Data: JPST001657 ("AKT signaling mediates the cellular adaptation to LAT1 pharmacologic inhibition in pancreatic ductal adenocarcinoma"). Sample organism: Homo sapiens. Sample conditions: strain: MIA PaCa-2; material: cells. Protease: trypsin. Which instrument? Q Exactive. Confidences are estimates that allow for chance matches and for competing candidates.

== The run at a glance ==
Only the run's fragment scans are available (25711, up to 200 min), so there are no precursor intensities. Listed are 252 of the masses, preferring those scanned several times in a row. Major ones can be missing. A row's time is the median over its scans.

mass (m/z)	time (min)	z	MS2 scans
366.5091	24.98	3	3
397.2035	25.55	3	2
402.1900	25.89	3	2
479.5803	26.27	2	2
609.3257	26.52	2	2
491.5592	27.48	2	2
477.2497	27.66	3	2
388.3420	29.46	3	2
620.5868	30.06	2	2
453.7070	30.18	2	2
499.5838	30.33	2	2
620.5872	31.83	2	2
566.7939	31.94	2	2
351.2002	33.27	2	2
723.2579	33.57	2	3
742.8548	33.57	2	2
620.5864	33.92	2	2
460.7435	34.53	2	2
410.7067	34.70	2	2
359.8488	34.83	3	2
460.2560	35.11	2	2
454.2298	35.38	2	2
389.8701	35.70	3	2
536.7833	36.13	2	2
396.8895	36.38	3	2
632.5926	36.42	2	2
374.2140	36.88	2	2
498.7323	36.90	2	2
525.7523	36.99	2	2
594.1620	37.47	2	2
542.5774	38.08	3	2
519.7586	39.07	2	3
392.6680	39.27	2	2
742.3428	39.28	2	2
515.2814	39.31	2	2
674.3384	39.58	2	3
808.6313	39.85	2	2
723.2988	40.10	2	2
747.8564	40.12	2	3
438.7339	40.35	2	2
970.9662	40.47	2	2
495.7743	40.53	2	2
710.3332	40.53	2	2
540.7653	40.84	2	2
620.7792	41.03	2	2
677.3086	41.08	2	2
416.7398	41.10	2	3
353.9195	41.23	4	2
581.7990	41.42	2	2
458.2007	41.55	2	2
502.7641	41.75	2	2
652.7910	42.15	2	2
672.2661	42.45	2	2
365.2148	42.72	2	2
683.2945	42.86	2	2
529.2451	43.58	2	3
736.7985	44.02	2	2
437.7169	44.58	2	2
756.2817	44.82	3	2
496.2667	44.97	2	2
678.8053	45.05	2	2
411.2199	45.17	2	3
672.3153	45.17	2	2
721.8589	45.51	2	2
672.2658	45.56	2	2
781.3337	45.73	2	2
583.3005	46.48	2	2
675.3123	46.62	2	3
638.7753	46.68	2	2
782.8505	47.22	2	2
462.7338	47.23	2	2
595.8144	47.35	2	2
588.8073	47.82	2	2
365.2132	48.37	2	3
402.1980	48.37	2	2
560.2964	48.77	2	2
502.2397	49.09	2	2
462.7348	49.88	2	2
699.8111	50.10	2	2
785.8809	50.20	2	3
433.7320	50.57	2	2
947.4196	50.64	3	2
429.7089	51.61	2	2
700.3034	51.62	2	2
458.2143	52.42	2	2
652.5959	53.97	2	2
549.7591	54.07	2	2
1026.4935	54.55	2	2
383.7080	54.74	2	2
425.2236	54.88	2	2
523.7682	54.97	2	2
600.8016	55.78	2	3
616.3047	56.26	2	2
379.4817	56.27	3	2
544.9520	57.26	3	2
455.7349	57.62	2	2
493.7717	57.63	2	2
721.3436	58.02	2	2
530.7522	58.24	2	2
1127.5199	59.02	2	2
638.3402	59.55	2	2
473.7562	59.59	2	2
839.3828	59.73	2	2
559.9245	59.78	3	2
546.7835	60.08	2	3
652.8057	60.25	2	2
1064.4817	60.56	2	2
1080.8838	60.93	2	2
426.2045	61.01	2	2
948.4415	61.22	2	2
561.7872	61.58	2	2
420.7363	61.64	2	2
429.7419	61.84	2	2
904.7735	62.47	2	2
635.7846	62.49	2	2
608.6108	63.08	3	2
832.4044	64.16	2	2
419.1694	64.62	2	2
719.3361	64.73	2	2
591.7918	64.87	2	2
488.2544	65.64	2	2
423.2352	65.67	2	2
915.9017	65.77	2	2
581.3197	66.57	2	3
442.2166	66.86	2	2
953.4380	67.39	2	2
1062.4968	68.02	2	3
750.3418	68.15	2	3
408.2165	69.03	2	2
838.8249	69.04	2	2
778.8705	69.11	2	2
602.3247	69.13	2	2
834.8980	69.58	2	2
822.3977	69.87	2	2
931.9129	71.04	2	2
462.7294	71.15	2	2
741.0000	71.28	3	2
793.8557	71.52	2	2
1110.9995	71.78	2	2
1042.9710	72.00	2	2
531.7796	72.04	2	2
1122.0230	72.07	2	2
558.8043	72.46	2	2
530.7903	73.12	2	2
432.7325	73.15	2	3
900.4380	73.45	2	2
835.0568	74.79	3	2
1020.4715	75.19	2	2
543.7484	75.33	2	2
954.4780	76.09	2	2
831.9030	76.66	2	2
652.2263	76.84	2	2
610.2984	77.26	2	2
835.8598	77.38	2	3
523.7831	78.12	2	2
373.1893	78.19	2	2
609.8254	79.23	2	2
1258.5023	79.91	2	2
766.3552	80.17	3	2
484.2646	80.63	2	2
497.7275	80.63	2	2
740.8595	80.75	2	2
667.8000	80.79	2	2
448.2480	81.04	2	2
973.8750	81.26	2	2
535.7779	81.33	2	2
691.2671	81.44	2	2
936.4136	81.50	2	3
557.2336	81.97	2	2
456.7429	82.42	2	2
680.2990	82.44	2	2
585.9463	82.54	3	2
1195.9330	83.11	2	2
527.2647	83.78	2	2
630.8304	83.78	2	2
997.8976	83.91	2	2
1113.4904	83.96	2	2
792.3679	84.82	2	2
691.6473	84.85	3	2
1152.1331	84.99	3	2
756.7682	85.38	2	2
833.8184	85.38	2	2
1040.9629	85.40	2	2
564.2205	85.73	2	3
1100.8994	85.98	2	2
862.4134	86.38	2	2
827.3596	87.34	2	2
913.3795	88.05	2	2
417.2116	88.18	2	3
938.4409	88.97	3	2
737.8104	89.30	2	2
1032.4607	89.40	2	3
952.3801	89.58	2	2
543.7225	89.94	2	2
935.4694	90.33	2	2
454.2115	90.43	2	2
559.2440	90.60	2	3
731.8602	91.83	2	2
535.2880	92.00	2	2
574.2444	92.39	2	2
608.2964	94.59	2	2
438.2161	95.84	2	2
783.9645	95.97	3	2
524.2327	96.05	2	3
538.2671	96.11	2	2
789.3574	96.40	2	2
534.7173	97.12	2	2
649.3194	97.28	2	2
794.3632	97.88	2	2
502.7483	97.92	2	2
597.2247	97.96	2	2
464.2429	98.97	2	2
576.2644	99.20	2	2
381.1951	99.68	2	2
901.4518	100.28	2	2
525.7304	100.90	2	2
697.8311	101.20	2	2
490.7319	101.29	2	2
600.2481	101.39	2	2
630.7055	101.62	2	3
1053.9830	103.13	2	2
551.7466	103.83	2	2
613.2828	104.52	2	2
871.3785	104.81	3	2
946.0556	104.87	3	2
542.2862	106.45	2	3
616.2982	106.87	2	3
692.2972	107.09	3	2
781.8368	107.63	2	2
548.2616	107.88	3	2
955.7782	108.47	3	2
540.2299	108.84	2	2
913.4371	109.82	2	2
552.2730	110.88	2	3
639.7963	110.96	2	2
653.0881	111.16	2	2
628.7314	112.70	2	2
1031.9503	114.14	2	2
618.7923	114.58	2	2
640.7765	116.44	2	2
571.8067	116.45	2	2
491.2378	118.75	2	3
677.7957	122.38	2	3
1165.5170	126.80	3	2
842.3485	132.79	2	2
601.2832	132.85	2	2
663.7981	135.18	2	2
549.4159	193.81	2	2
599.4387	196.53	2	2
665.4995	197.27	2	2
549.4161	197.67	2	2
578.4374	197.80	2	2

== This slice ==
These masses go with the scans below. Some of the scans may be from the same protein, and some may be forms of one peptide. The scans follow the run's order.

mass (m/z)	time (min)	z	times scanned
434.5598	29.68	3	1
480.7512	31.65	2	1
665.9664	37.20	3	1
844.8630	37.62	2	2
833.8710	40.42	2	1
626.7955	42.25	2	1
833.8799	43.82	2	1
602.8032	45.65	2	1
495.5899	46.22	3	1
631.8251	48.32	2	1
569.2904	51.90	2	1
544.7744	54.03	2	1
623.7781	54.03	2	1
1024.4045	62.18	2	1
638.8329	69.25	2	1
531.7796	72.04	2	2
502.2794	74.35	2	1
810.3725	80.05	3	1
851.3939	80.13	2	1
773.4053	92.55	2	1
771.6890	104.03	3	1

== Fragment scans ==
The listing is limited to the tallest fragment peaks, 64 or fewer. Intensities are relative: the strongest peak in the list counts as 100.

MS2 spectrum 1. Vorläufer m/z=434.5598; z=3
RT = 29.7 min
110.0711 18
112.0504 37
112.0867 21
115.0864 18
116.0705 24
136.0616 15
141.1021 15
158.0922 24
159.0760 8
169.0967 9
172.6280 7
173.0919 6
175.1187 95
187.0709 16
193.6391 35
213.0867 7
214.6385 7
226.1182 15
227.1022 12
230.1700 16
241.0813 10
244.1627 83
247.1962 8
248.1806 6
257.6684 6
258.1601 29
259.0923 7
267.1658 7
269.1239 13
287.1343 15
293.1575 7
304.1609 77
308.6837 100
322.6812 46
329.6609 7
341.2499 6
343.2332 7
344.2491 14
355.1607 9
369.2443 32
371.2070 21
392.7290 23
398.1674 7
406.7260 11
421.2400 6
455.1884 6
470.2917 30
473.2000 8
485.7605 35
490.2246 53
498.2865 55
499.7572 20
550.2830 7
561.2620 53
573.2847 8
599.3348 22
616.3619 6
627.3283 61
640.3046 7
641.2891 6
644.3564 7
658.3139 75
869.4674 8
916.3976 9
Peptide call: [TMT6plex]-REEPAGEER (0.99)
Annotated peaks:
ion	m/z
y1	175.1187
y2	304.1609
y4	490.2246
y5	561.2620
y6	658.3139
y6++	329.6609
y8	916.3976
b1++	193.6391
b2++	258.1601
b3	644.3564
b3++	322.6812
b4++	371.2070
b5++	406.7260
b6	869.4674
b7++	499.7572
y1-NH3	158.0922
y2-NH3	287.1343
y4-NH3	473.2000
y6-H2O	640.3046
y6-NH3	641.2891
b2-NH3	498.2865
b3-NH3	627.3283
a3	616.3619
int PA-CO	141.1021
int GE-CO	159.0760
int PA	169.0967
int GE	187.0709
int PAG	226.1182
int EP	227.1022
int EE-H2O	241.0813
int EE	259.0923
int EPAG	355.1607
imm(R-NH3)	112.0867
intact tag	230.1700

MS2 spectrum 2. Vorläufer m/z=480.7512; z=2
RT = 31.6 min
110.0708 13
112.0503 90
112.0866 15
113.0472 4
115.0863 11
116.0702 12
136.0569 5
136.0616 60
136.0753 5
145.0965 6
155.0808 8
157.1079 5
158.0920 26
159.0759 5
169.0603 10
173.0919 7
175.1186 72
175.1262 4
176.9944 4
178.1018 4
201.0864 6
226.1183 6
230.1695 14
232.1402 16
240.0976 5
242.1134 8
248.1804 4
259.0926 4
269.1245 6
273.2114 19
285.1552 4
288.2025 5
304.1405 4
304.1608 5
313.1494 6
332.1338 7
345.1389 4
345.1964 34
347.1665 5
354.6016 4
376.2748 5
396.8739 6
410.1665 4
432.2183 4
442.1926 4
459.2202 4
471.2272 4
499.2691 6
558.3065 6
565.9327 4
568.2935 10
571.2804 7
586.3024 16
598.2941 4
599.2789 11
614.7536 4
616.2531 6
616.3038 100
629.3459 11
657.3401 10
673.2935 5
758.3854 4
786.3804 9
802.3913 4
Peptide call: [TMT6plex]-DPGSAER (0.90)
Annotated peaks:
ion	m/z
y1	175.1186
y2	304.1608
y6	616.3038
b1	345.1964
b3	499.2691
b4	586.3024
b5	657.3401
b6	786.3804
y1-H2O	157.1079
y1-NH3	158.0920
y6-H2O	598.2941
y6-NH3	599.2789
b4-H2O	568.2935
a4	558.3065
a5	629.3459
a6	758.3854
int PGS	242.1134
int PGSA	313.1494
int GSAE	345.1389
int PGSAE	442.1926
imm(R-NH3)	112.0866
intact tag	230.1695

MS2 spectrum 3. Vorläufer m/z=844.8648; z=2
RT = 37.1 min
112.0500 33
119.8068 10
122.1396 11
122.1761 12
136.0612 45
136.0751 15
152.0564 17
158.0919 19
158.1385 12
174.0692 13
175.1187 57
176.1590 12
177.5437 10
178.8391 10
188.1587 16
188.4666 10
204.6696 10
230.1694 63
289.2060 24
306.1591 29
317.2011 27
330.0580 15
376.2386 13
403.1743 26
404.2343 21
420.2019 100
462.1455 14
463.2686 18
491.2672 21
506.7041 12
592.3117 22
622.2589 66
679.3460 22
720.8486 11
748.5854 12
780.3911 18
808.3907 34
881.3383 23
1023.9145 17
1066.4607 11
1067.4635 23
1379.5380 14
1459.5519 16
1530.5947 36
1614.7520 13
Peptide call: [TMT6plex]-SSSTSESGDSDNMR (0.99)
Annotated peaks:
ion	m/z
y1	175.1187
y2	306.1591
y3	420.2019
y5	622.2589
y8	881.3383
b1	317.2011
b2	404.2343
b3	491.2672
b4	592.3117
b5	679.3460
b6	808.3907
b9	1067.4635
y1-NH3	158.0919
y3-NH3	403.1743
a1	289.2060
a2	376.2386
a3	463.2686
a6	780.3911
intact tag	230.1694

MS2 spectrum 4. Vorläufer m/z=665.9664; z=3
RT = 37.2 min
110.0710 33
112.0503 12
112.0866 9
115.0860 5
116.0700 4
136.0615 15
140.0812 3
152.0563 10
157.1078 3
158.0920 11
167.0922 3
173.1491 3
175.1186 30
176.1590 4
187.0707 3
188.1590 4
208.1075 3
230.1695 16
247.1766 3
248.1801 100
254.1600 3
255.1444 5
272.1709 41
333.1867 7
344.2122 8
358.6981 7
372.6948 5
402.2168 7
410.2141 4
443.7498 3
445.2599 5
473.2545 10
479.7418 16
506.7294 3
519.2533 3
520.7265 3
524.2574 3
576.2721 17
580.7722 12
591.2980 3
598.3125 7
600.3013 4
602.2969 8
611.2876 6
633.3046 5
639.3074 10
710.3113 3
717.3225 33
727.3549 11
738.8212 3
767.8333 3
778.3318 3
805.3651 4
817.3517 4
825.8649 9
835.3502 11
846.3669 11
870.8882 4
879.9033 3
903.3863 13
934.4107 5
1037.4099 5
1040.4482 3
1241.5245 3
Peptide call: [TMT6plex]-GDRGEVDSN[Deamidated]GSDGGEASR picked at isotope +1 (0.90)
Annotated peaks:
ion	m/z
y1	175.1186
y3	333.1867
y5	519.2533
y6	576.2721
y8	778.3318
y9	835.3502
y11	1037.4099
b2	402.2168
b5++	372.6948
b7++	479.7418
b9++	580.7722
b12++	710.3113
b13++	738.8212
y1-H2O	157.1078
y1-NH3	158.0920
b4-NH3	598.3125
b5-NH3	727.3549
imm(R-NH3)	112.0866
intact tag	230.1695

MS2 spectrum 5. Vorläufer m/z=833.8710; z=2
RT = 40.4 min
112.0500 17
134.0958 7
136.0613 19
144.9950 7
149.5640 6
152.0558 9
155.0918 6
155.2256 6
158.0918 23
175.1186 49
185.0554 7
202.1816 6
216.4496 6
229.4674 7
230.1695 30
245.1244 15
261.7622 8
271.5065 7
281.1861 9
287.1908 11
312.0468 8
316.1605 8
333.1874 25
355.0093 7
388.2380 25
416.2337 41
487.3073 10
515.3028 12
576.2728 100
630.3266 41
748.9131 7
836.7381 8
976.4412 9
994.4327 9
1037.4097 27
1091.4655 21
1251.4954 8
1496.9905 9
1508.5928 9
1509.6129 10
Peptide call: [TMT6plex]-GEVDSN[Deamidated]GSDGGEASR (0.75)
Annotated peaks:
ion	m/z
y1	175.1186
y3	333.1874
y6	576.2728
y11	1037.4097
y13	1251.4954
b1	287.1908
b2	416.2337
b3	515.3028
b4	630.3266
b8	976.4412
b9	1091.4655
y1-NH3	158.0918
y2-NH3	245.1244
y3-NH3	316.1605
a2	388.2380
a3	487.3073
intact tag	230.1695

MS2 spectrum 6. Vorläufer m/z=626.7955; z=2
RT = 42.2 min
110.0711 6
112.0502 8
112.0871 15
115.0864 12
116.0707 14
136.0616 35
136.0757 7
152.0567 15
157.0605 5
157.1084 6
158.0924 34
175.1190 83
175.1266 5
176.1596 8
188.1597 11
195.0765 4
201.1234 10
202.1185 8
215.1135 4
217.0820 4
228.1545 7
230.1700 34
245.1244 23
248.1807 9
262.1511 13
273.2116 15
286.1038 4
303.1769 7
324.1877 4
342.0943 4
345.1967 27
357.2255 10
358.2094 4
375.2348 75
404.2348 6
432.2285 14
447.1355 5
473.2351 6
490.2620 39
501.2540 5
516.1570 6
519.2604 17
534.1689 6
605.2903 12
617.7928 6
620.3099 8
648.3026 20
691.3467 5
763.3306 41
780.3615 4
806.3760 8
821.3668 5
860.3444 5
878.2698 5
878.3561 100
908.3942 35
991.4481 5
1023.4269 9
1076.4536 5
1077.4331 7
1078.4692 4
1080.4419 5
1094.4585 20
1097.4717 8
Peptide call: [TMT6plex]-DSSEDDISR (0.99)
Annotated peaks:
ion	m/z
y1	175.1190
y2	262.1511
y3	375.2348
y4	490.2620
y5	605.2903
y7	821.3668
y8	908.3942
b1	345.1967
b2	432.2285
b3	519.2604
b4	648.3026
b5	763.3306
b6	878.3561
b7	991.4481
b8	1078.4692
y1-H2O	157.1084
y1-NH3	158.0924
y2-NH3	245.1244
y3-H2O	357.2255
y3-NH3	358.2094
y4-NH3	473.2351
b3-H2O	501.2540
b6-H2O	860.3444
a2	404.2348
a4	620.3099
precursor-H2O++	617.7928
int IS	201.1234
int SE	217.0820
int SEDD	447.1355
imm(R-NH3)	112.0871
intact tag	230.1700

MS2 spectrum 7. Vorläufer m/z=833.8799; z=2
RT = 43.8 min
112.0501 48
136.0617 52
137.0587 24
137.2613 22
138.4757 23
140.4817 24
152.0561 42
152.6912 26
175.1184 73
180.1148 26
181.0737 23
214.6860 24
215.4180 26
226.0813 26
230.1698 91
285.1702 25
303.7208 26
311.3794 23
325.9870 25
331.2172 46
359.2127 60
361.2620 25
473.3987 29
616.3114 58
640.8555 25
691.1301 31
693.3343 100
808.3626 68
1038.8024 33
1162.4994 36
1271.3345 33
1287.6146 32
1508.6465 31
Peptide call: [TMT6plex]-EQEQDDSTVAC[Carbamidomethyl]R (0.85)
Annotated peaks:
ion	m/z
y1	175.1184
y6	693.3343
y7	808.3626
b1	359.2127
b3	616.3114
b8	1162.4994
a1	331.2172
intact tag	230.1698

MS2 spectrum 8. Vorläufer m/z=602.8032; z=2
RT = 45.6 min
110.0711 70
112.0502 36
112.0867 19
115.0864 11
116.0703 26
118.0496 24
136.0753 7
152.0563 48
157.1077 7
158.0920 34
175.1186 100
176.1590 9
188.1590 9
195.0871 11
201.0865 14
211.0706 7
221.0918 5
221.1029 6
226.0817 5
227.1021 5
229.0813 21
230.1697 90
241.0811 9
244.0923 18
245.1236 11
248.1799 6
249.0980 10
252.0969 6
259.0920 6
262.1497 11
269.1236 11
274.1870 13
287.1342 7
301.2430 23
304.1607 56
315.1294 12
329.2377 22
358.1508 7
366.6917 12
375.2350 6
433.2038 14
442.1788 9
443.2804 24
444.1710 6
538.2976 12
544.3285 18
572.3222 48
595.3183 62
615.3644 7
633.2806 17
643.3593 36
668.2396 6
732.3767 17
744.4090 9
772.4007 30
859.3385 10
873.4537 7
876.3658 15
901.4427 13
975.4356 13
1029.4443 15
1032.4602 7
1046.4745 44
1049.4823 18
Peptide call: [TMT6plex]-VNEAEEER (0.99)
Annotated peaks:
ion	m/z
y1	175.1186
y2	304.1607
y3	433.2038
y5	633.2806
y7	876.3658
b1	329.2377
b2	443.2804
b3	572.3222
b4	643.3593
b5	772.4007
b6	901.4427
y1-H2O	157.1077
y1-NH3	158.0920
y2-NH3	287.1342
y7-NH3	859.3385
a1	301.2430
a3	544.3285
a4	615.3644
a5	744.4090
a6	873.4537
int NEA	315.1294
int NEAE	444.1710
imm(R-NH3)	112.0867
intact tag	230.1697

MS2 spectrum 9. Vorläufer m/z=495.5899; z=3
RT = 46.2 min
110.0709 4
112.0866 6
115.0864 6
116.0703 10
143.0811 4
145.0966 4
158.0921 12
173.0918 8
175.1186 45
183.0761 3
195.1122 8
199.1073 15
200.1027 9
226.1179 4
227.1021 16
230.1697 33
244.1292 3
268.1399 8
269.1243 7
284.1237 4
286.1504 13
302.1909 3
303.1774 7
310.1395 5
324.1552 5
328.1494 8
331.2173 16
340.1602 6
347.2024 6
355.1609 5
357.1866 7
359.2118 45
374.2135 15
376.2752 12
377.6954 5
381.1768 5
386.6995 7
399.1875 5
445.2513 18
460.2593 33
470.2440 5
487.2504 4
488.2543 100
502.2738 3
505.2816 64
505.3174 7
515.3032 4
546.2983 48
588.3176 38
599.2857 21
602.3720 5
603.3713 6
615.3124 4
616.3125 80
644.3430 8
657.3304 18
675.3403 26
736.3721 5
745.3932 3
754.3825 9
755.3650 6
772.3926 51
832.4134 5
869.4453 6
Peptide call: [TMT6plex]-EEQPPETAAQR (0.99)
Annotated peaks:
ion	m/z
y1	175.1186
y2	303.1774
y3	374.2135
y4	445.2513
y5	546.2983
y6	675.3403
y7	772.3926
y7++	386.6995
y8	869.4453
b1	359.2118
b2	488.2543
b3	616.3125
y1-NH3	158.0921
y2-NH3	286.1504
y3-NH3	357.1866
y6-H2O	657.3304
y7-H2O	754.3825
y7-NH3	755.3650
y7-H2O++	377.6954
b2-H2O	470.2440
b3-NH3	599.2857
a1	331.2173
a2	460.2593
a3	588.3176
int AA-CO	115.0864
int AA	143.0811
int TA-CO	145.0966
int TA	173.0918
int PP	195.1122
int PE-CO	199.1073
int AQ	200.1027
int QP	226.1179
int PE	227.1021
int TAA	244.1292
int PET-H2O	310.1395
int PPE	324.1552
int PET	328.1494
int EQP	355.1609
int PETA	399.1875
imm(R-NH3)	112.0866
intact tag	230.1697

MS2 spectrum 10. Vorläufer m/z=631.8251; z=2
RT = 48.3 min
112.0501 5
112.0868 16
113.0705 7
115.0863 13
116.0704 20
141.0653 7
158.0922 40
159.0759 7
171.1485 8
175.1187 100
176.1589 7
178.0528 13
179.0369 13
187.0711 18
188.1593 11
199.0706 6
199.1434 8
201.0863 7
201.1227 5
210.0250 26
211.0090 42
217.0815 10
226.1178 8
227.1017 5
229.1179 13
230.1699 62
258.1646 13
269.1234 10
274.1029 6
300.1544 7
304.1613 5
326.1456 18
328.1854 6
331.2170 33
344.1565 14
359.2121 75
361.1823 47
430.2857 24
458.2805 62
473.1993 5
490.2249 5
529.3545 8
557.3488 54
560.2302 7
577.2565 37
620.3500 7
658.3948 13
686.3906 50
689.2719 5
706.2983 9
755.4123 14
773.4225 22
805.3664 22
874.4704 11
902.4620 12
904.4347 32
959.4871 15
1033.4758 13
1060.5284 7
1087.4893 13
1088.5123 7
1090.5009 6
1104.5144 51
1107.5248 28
Peptide call: [TMT6plex]-EVVESEGER (0.99)
Annotated peaks:
ion	m/z
y1	175.1187
y2	304.1613
y3	361.1823
y4	490.2249
y5	577.2565
y6	706.2983
y7	805.3664
y8	904.4347
b1	359.2121
b2	458.2805
b3	557.3488
b4	686.3906
b5	773.4225
b6	902.4620
b7	959.4871
y1-NH3	158.0922
y3-NH3	344.1565
y4-NH3	473.1993
y5-NH3	560.2302
y6-NH3	689.2719
b5-H2O	755.4123
a1	331.2170
a2	430.2857
a3	529.3545
a4	658.3948
a6	874.4704
int EG-CO	159.0759
int VV-CO	171.1485
int EG	187.0711
int ES-H2O	199.0706
int VV	199.1434
int VE-CO	201.1227
int ES	217.0815
int VE	229.1179
int SEG	274.1029
int VVE	328.1854
imm(R-NH3)	112.0868
intact tag	230.1699

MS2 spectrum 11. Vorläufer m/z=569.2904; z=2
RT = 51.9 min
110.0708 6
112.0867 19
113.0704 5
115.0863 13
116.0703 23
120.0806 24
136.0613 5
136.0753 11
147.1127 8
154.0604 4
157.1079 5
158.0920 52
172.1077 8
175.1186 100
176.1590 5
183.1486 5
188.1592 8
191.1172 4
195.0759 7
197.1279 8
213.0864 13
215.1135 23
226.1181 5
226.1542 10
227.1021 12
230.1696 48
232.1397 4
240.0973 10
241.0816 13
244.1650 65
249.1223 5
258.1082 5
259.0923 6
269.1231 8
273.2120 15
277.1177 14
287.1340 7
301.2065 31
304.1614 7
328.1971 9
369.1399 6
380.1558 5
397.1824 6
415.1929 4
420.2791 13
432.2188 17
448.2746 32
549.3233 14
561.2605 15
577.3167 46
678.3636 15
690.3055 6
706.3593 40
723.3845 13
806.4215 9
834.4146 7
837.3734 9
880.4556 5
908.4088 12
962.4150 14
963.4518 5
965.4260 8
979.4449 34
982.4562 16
Peptide call: [TMT6plex]-AFEEQER (0.99)
Annotated peaks:
ion	m/z
y1	175.1186
y2	304.1614
y3	432.2188
y4	561.2605
y5	690.3055
y6	837.3734
b1	301.2065
b2	448.2746
b3	577.3167
b4	706.3593
b5	834.4146
b6	963.4518
y1-H2O	157.1079
y1-NH3	158.0920
y2-NH3	287.1340
y3-NH3	415.1929
a1	273.2120
a2	420.2791
a3	549.3233
a4	678.3636
a5	806.4215
int EQ-H2O	240.0973
int EE-H2O	241.0816
int FE-CO	249.1223
int EQ	258.1082
int EE	259.0923
int FE	277.1177
imm(R-NH3)	112.0867
imm(F)	120.0806
intact tag	230.1696

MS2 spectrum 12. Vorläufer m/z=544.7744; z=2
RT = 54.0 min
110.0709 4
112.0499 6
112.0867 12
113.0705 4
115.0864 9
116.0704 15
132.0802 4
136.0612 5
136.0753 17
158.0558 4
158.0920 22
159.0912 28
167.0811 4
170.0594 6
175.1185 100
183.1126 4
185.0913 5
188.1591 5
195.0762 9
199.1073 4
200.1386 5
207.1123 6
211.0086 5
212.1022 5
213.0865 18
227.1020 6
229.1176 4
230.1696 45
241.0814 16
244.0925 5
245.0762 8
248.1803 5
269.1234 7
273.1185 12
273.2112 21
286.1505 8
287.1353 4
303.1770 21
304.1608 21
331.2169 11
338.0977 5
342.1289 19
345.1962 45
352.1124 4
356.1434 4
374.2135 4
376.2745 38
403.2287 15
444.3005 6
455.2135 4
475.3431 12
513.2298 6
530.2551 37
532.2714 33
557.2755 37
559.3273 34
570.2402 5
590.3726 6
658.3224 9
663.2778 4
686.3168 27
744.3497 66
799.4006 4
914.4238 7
Peptide call: [TMT6plex]-DPDELDR (0.98)
Annotated peaks:
ion	m/z
y1	175.1185
y3	403.2287
y4	532.2714
y6	744.3497
b1	345.1962
b3	557.2755
b4	686.3168
b5	799.4006
b6	914.4238
y1-NH3	158.0920
y2-NH3	273.1185
a4	658.3224
int PDE	342.1289
int PDEL	455.2135
int PDELD	570.2402
imm(R-NH3)	112.0867
intact tag	230.1696

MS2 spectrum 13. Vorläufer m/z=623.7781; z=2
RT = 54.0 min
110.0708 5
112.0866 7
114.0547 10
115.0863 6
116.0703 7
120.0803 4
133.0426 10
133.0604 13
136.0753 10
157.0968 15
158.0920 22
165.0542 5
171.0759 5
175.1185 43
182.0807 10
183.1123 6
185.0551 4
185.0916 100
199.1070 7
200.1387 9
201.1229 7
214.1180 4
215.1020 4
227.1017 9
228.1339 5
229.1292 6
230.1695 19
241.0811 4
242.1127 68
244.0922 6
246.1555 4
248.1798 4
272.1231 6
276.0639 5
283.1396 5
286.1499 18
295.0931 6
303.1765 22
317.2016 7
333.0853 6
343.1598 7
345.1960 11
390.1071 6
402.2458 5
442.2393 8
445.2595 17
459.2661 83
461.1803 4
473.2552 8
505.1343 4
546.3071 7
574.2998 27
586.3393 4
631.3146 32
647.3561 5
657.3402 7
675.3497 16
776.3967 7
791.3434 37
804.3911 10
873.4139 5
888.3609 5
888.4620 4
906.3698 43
Peptide call: [Acetyl]-AAGVDC[Carbamidomethyl]GDGVGAR (0.99)
Annotated peaks:
ion	m/z
y1	175.1185
y2	246.1555
y3	303.1765
y4	402.2458
y5	459.2661
y7	631.3146
y8	791.3434
y9	906.3698
b1	114.0547
b2	185.0916
b3	242.1127
y1-NH3	158.0920
y2-NH3	229.1292
y3-NH3	286.1499
y5-NH3	442.2393
y9-H2O	888.3609
a2	157.0968
a3	214.1180
int VD	215.1020
int AGV	228.1339
int GVD	272.1231
int DC[Carbamidomethyl]	276.0639
int DC[Carbamidomethyl]G	333.0853
int AGVD	343.1598
int C[Carbamidomethyl]GDG	390.1071
imm(R-NH3)	112.0866
imm(C(cam))	133.0426

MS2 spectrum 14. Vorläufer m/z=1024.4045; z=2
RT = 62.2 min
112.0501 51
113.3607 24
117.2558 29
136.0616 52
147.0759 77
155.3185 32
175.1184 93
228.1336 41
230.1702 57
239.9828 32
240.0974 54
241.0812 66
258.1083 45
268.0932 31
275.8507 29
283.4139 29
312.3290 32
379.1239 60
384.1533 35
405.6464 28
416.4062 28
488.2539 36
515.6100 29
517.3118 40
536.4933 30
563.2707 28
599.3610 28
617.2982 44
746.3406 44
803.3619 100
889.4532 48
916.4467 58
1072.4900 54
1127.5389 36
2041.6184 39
Peptide call: [TMT6plex]-EEEEGIS[Phospho]QESSEEEQ (0.55); or [TMT6plex]-EEEEGISQES[Phospho]SEEEQ (0.20); or [TMT6plex]-EEEEGISQESS[Phospho]EEEQ (0.15)
Annotated peaks (best match):
ion	m/z
y1	147.0759
b2	488.2539
b3	617.2982
b4	746.3406
b5	803.3619
b6	916.4467
y2-H2O	258.1083
intact tag	230.1702

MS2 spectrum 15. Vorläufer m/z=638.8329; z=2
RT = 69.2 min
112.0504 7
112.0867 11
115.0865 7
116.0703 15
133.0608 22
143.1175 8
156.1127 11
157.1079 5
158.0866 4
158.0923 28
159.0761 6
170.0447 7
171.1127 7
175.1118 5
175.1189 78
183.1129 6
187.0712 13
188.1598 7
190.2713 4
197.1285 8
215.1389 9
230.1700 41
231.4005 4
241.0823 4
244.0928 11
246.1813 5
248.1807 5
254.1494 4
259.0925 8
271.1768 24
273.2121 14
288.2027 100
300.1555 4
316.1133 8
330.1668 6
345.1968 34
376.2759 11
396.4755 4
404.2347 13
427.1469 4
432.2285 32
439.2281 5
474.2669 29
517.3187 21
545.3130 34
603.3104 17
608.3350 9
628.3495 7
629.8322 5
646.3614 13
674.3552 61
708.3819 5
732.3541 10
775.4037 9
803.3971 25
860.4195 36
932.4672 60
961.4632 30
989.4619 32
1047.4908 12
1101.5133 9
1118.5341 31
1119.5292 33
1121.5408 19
Peptide call: [TMT6plex]-DSLEEGELR (0.99)
Annotated peaks:
ion	m/z
y1	175.1189
y2	288.2027
y4	474.2669
y5	603.3104
y6	732.3541
y8	932.4672
b1	345.1968
b2	432.2285
b3	545.3130
b4	674.3552
b5	803.3971
b6	860.4195
b7	989.4619
y1-H2O	157.1079
y1-NH3	158.0923
y2-NH3	271.1768
a2	404.2347
a3	517.3187
a4	646.3614
a5	775.4037
a7	961.4632
precursor-H2O++	629.8322
int EG-CO	159.0761
int EG	187.0712
int EE-H2O	241.0823
int EE	259.0925
int GEL	300.1555
int EEG	316.1133
int SLE	330.1668
imm(R-NH3)	112.0867
intact tag	230.1700

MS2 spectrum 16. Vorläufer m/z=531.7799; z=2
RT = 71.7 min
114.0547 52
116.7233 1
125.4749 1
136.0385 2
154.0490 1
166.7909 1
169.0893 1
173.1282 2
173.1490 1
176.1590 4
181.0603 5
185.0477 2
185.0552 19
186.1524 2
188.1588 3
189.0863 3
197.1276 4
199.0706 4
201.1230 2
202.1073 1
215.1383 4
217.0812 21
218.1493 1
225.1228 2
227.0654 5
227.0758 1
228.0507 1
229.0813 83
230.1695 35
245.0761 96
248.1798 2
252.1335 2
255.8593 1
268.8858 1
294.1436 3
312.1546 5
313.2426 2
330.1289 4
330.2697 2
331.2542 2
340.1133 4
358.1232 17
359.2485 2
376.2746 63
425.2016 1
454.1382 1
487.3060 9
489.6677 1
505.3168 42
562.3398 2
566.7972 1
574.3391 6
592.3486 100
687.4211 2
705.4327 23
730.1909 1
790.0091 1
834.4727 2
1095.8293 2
Peptide call: [Acetyl]-ADELSEK[TMT6plex] (0.99)
Annotated peaks:
ion	m/z
y1	376.2746
y2	505.3168
y3	592.3486
y4	705.4327
y5	834.4727
b1	114.0547
b2	229.0813
b3	358.1232
y1-NH3	359.2485
y2-H2O	487.3060
y3-H2O	574.3391
y4-H2O	687.4211
b3-H2O	340.1133
a3	330.1289
int LS-CO	173.1282
int SE-CO	189.0863
int SE-H2O	199.0706
int LS	201.1230
int SE	217.0812
int DE-H2O	227.0654
int DE	245.0761
intact tag	230.1695

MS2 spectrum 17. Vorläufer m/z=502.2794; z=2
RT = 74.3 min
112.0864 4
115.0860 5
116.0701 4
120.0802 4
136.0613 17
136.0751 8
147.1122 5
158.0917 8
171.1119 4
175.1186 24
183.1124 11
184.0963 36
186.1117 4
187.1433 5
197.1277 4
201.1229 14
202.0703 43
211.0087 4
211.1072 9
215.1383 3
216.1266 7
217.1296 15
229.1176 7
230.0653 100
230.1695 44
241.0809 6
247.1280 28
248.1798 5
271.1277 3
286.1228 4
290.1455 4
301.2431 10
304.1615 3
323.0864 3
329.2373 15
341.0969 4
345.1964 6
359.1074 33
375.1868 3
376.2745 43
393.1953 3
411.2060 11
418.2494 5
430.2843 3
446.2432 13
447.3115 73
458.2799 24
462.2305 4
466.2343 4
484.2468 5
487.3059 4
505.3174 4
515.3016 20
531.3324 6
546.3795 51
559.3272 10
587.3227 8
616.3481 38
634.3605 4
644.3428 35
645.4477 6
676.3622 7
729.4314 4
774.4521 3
Peptide call: not identified

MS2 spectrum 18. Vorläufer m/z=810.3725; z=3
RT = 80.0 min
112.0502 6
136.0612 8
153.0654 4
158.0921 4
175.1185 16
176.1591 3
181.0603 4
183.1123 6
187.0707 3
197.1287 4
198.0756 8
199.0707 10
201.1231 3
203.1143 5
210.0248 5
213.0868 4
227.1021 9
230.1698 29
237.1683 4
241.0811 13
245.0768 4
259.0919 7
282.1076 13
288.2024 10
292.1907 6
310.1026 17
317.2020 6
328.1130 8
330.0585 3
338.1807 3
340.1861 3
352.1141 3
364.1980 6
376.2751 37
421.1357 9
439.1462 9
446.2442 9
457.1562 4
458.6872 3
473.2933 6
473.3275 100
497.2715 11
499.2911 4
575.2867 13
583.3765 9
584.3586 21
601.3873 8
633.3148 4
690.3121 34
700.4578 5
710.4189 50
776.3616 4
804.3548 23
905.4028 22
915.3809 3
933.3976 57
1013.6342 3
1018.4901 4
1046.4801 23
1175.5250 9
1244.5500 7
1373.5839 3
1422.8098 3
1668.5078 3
Peptide call: [TMT6plex]-SEEDNEIES[Phospho]EEEVQPK[TMT6plex] (0.99)
Annotated peaks:
ion	m/z
y1	376.2751
y2	473.3275
y2++	237.1683
y3	601.3873
y4	700.4578
b1	317.2020
b2	446.2442
b3	575.2867
b4	690.3121
b5	804.3548
b6	933.3976
b7	1046.4801
b8	1175.5250
y3-H2O	583.3765
y3-NH3	584.3586
b6-H2O	915.3809
b9-H3PO4	1244.5500
b10-H3PO4	1373.5839
a5	776.3616
a6	905.4028
a7	1018.4901
int EE-H2O	241.0811
int ED	245.0768
int EE	259.0919
intact tag	230.1698

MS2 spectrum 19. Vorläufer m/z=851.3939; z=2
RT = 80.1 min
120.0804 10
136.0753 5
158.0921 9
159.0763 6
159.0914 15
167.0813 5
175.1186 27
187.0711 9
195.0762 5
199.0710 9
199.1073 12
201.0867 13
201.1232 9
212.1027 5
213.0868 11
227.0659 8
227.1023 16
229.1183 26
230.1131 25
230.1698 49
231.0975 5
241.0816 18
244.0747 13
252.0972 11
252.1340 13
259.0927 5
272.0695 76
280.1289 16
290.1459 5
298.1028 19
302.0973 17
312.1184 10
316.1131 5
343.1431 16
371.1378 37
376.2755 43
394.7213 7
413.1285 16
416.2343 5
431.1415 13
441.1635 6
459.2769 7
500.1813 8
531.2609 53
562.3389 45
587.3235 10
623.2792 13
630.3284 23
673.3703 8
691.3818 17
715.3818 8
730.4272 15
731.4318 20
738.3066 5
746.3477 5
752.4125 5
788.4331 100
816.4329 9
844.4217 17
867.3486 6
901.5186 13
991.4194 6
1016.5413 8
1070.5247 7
Peptide call: no confident match

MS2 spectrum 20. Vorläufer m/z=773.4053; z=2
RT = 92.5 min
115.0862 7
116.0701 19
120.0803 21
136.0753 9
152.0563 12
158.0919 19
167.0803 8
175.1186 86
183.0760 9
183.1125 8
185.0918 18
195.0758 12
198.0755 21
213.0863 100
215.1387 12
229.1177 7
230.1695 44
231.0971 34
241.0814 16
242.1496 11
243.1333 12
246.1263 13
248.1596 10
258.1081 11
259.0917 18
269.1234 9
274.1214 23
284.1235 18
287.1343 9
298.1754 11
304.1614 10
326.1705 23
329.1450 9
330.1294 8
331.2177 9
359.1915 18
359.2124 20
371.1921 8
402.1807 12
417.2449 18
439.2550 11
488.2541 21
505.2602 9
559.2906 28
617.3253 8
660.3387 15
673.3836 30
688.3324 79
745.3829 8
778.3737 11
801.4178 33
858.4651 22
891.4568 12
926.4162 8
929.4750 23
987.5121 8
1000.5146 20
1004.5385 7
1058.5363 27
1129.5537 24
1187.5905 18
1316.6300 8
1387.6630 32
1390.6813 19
Peptide call: [TMT6plex]-EEAEIQAELER (0.99)
Annotated peaks:
ion	m/z
y1	175.1186
y2	304.1614
y3	417.2449
y5	617.3253
y6	745.3829
y7	858.4651
y8	987.5121
y9	1058.5363
y10	1187.5905
b1	359.2124
b2	488.2541
b3	559.2906
b4	688.3324
b5	801.4178
b6	929.4750
b7	1000.5146
b8	1129.5537
y1-NH3	158.0919
y2-NH3	287.1343
a1	331.2177
a4	660.3387
int QAE	329.1450
int EAE	330.1294
int EIQ	371.1921
intact tag	230.1695

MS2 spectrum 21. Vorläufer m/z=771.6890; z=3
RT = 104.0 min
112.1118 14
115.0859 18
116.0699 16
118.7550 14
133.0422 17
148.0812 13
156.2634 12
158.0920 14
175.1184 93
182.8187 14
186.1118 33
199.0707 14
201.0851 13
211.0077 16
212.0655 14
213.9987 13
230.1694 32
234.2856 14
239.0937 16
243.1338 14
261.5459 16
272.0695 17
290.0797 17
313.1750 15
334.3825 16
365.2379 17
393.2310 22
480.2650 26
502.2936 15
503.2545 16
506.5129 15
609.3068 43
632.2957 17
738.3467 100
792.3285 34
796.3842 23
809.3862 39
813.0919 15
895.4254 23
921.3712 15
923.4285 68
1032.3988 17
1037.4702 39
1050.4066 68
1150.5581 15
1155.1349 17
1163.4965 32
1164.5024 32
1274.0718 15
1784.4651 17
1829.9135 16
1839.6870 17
Peptide call: [TMT6plex]-YSEEANNLIEEC[Carbamidomethyl]EQAER (0.99)
Annotated peaks:
ion	m/z
y1	175.1184
y4	503.2545
y5	632.2957
y6	792.3285
y7	921.3712
y8	1050.4066
y9	1163.4965
b1	393.2310
b2	480.2650
b3	609.3068
b4	738.3467
b5	809.3862
b6	923.4285
b7	1037.4702
b8	1150.5581
y1-NH3	158.0920
y8-H2O	1032.3988
a1	365.2379
int EA	201.0851
int IE	243.1338
int EC[Carbamidomethyl]-H2O	272.0695
int EC[Carbamidomethyl]	290.0797
imm(C(cam))	133.0422
intact tag	230.1694
y9 iso1	1164.5024

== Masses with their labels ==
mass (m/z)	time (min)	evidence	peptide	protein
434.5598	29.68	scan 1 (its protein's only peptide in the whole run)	[TMT6plex]-REEPAGEER	LRCH4 (rests on one peptide)
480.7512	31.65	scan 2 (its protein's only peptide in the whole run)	[TMT6plex]-DPGSAER	ZMYND8 (rests on one peptide)
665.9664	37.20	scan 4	[TMT6plex]-GDRGEVDSN[Deamidated]GSDGGEASR picked at isotope +1	KDM3B
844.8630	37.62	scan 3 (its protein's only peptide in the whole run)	[TMT6plex]-SSSTSESGDSDNMR	ANKRD17 (rests on one peptide)
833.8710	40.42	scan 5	[TMT6plex]-GEVDSN[Deamidated]GSDGGEASR (uncertain)	KDM3B, if the peptide is right
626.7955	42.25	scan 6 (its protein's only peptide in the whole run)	[TMT6plex]-DSSEDDISR	OBI1 (rests on one peptide)
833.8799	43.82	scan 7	[TMT6plex]-EQEQDDSTVAC[Carbamidomethyl]R	KDM3B
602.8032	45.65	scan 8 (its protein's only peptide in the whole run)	[TMT6plex]-VNEAEEER	SH3BP5L (rests on one peptide)
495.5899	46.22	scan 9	[TMT6plex]-EEQPPETAAQR	ERO1A
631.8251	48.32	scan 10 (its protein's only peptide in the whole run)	[TMT6plex]-EVVESEGER	SMARCC2 (rests on one peptide)
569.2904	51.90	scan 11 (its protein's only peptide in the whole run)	[TMT6plex]-AFEEQER	ABCC1 (rests on one peptide)
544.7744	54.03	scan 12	[TMT6plex]-DPDELDR	ITGB4
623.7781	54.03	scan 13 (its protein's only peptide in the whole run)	[Acetyl]-AAGVDC[Carbamidomethyl]GDGVGAR	RNASEH2B (rests on one peptide)
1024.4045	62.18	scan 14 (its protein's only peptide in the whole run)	[TMT6plex]-EEEEGIS[Phospho]QESSEEEQ (site uncertain)	HMGA1 (rests on one peptide)
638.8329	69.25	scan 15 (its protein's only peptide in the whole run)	[TMT6plex]-DSLEEGELR	CDK11A (or a close relative) (rests on one peptide)
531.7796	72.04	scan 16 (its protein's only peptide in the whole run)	[Acetyl]-ADELSEK[TMT6plex]	CAV1 (rests on one peptide)
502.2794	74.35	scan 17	unknown	-
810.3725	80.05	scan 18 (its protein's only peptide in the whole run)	[TMT6plex]-SEEDNEIES[Phospho]EEEVQPK[TMT6plex]	MSH6 (rests on one peptide)
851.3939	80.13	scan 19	unknown	-
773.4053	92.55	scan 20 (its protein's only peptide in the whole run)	[TMT6plex]-EEAEIQAELER	TLK1 (or a close relative) (rests on one peptide)
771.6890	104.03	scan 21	[TMT6plex]-YSEEANNLIEEC[Carbamidomethyl]EQAER	ERO1A

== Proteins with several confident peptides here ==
- Scans 4 and 7: 2 peptides of Lysine-specific demethylase 3B (KDM3B, Q7LBC6). These scans cover residues 304-321 and 927-938 of its 1761 residues. Scan 5 may belong here too.
- Scans 9 and 21: 2 peptides of ERO1-like protein alpha (ERO1A, Q96HE7). These scans cover residues 24-34 and 120-136 of its 468 residues.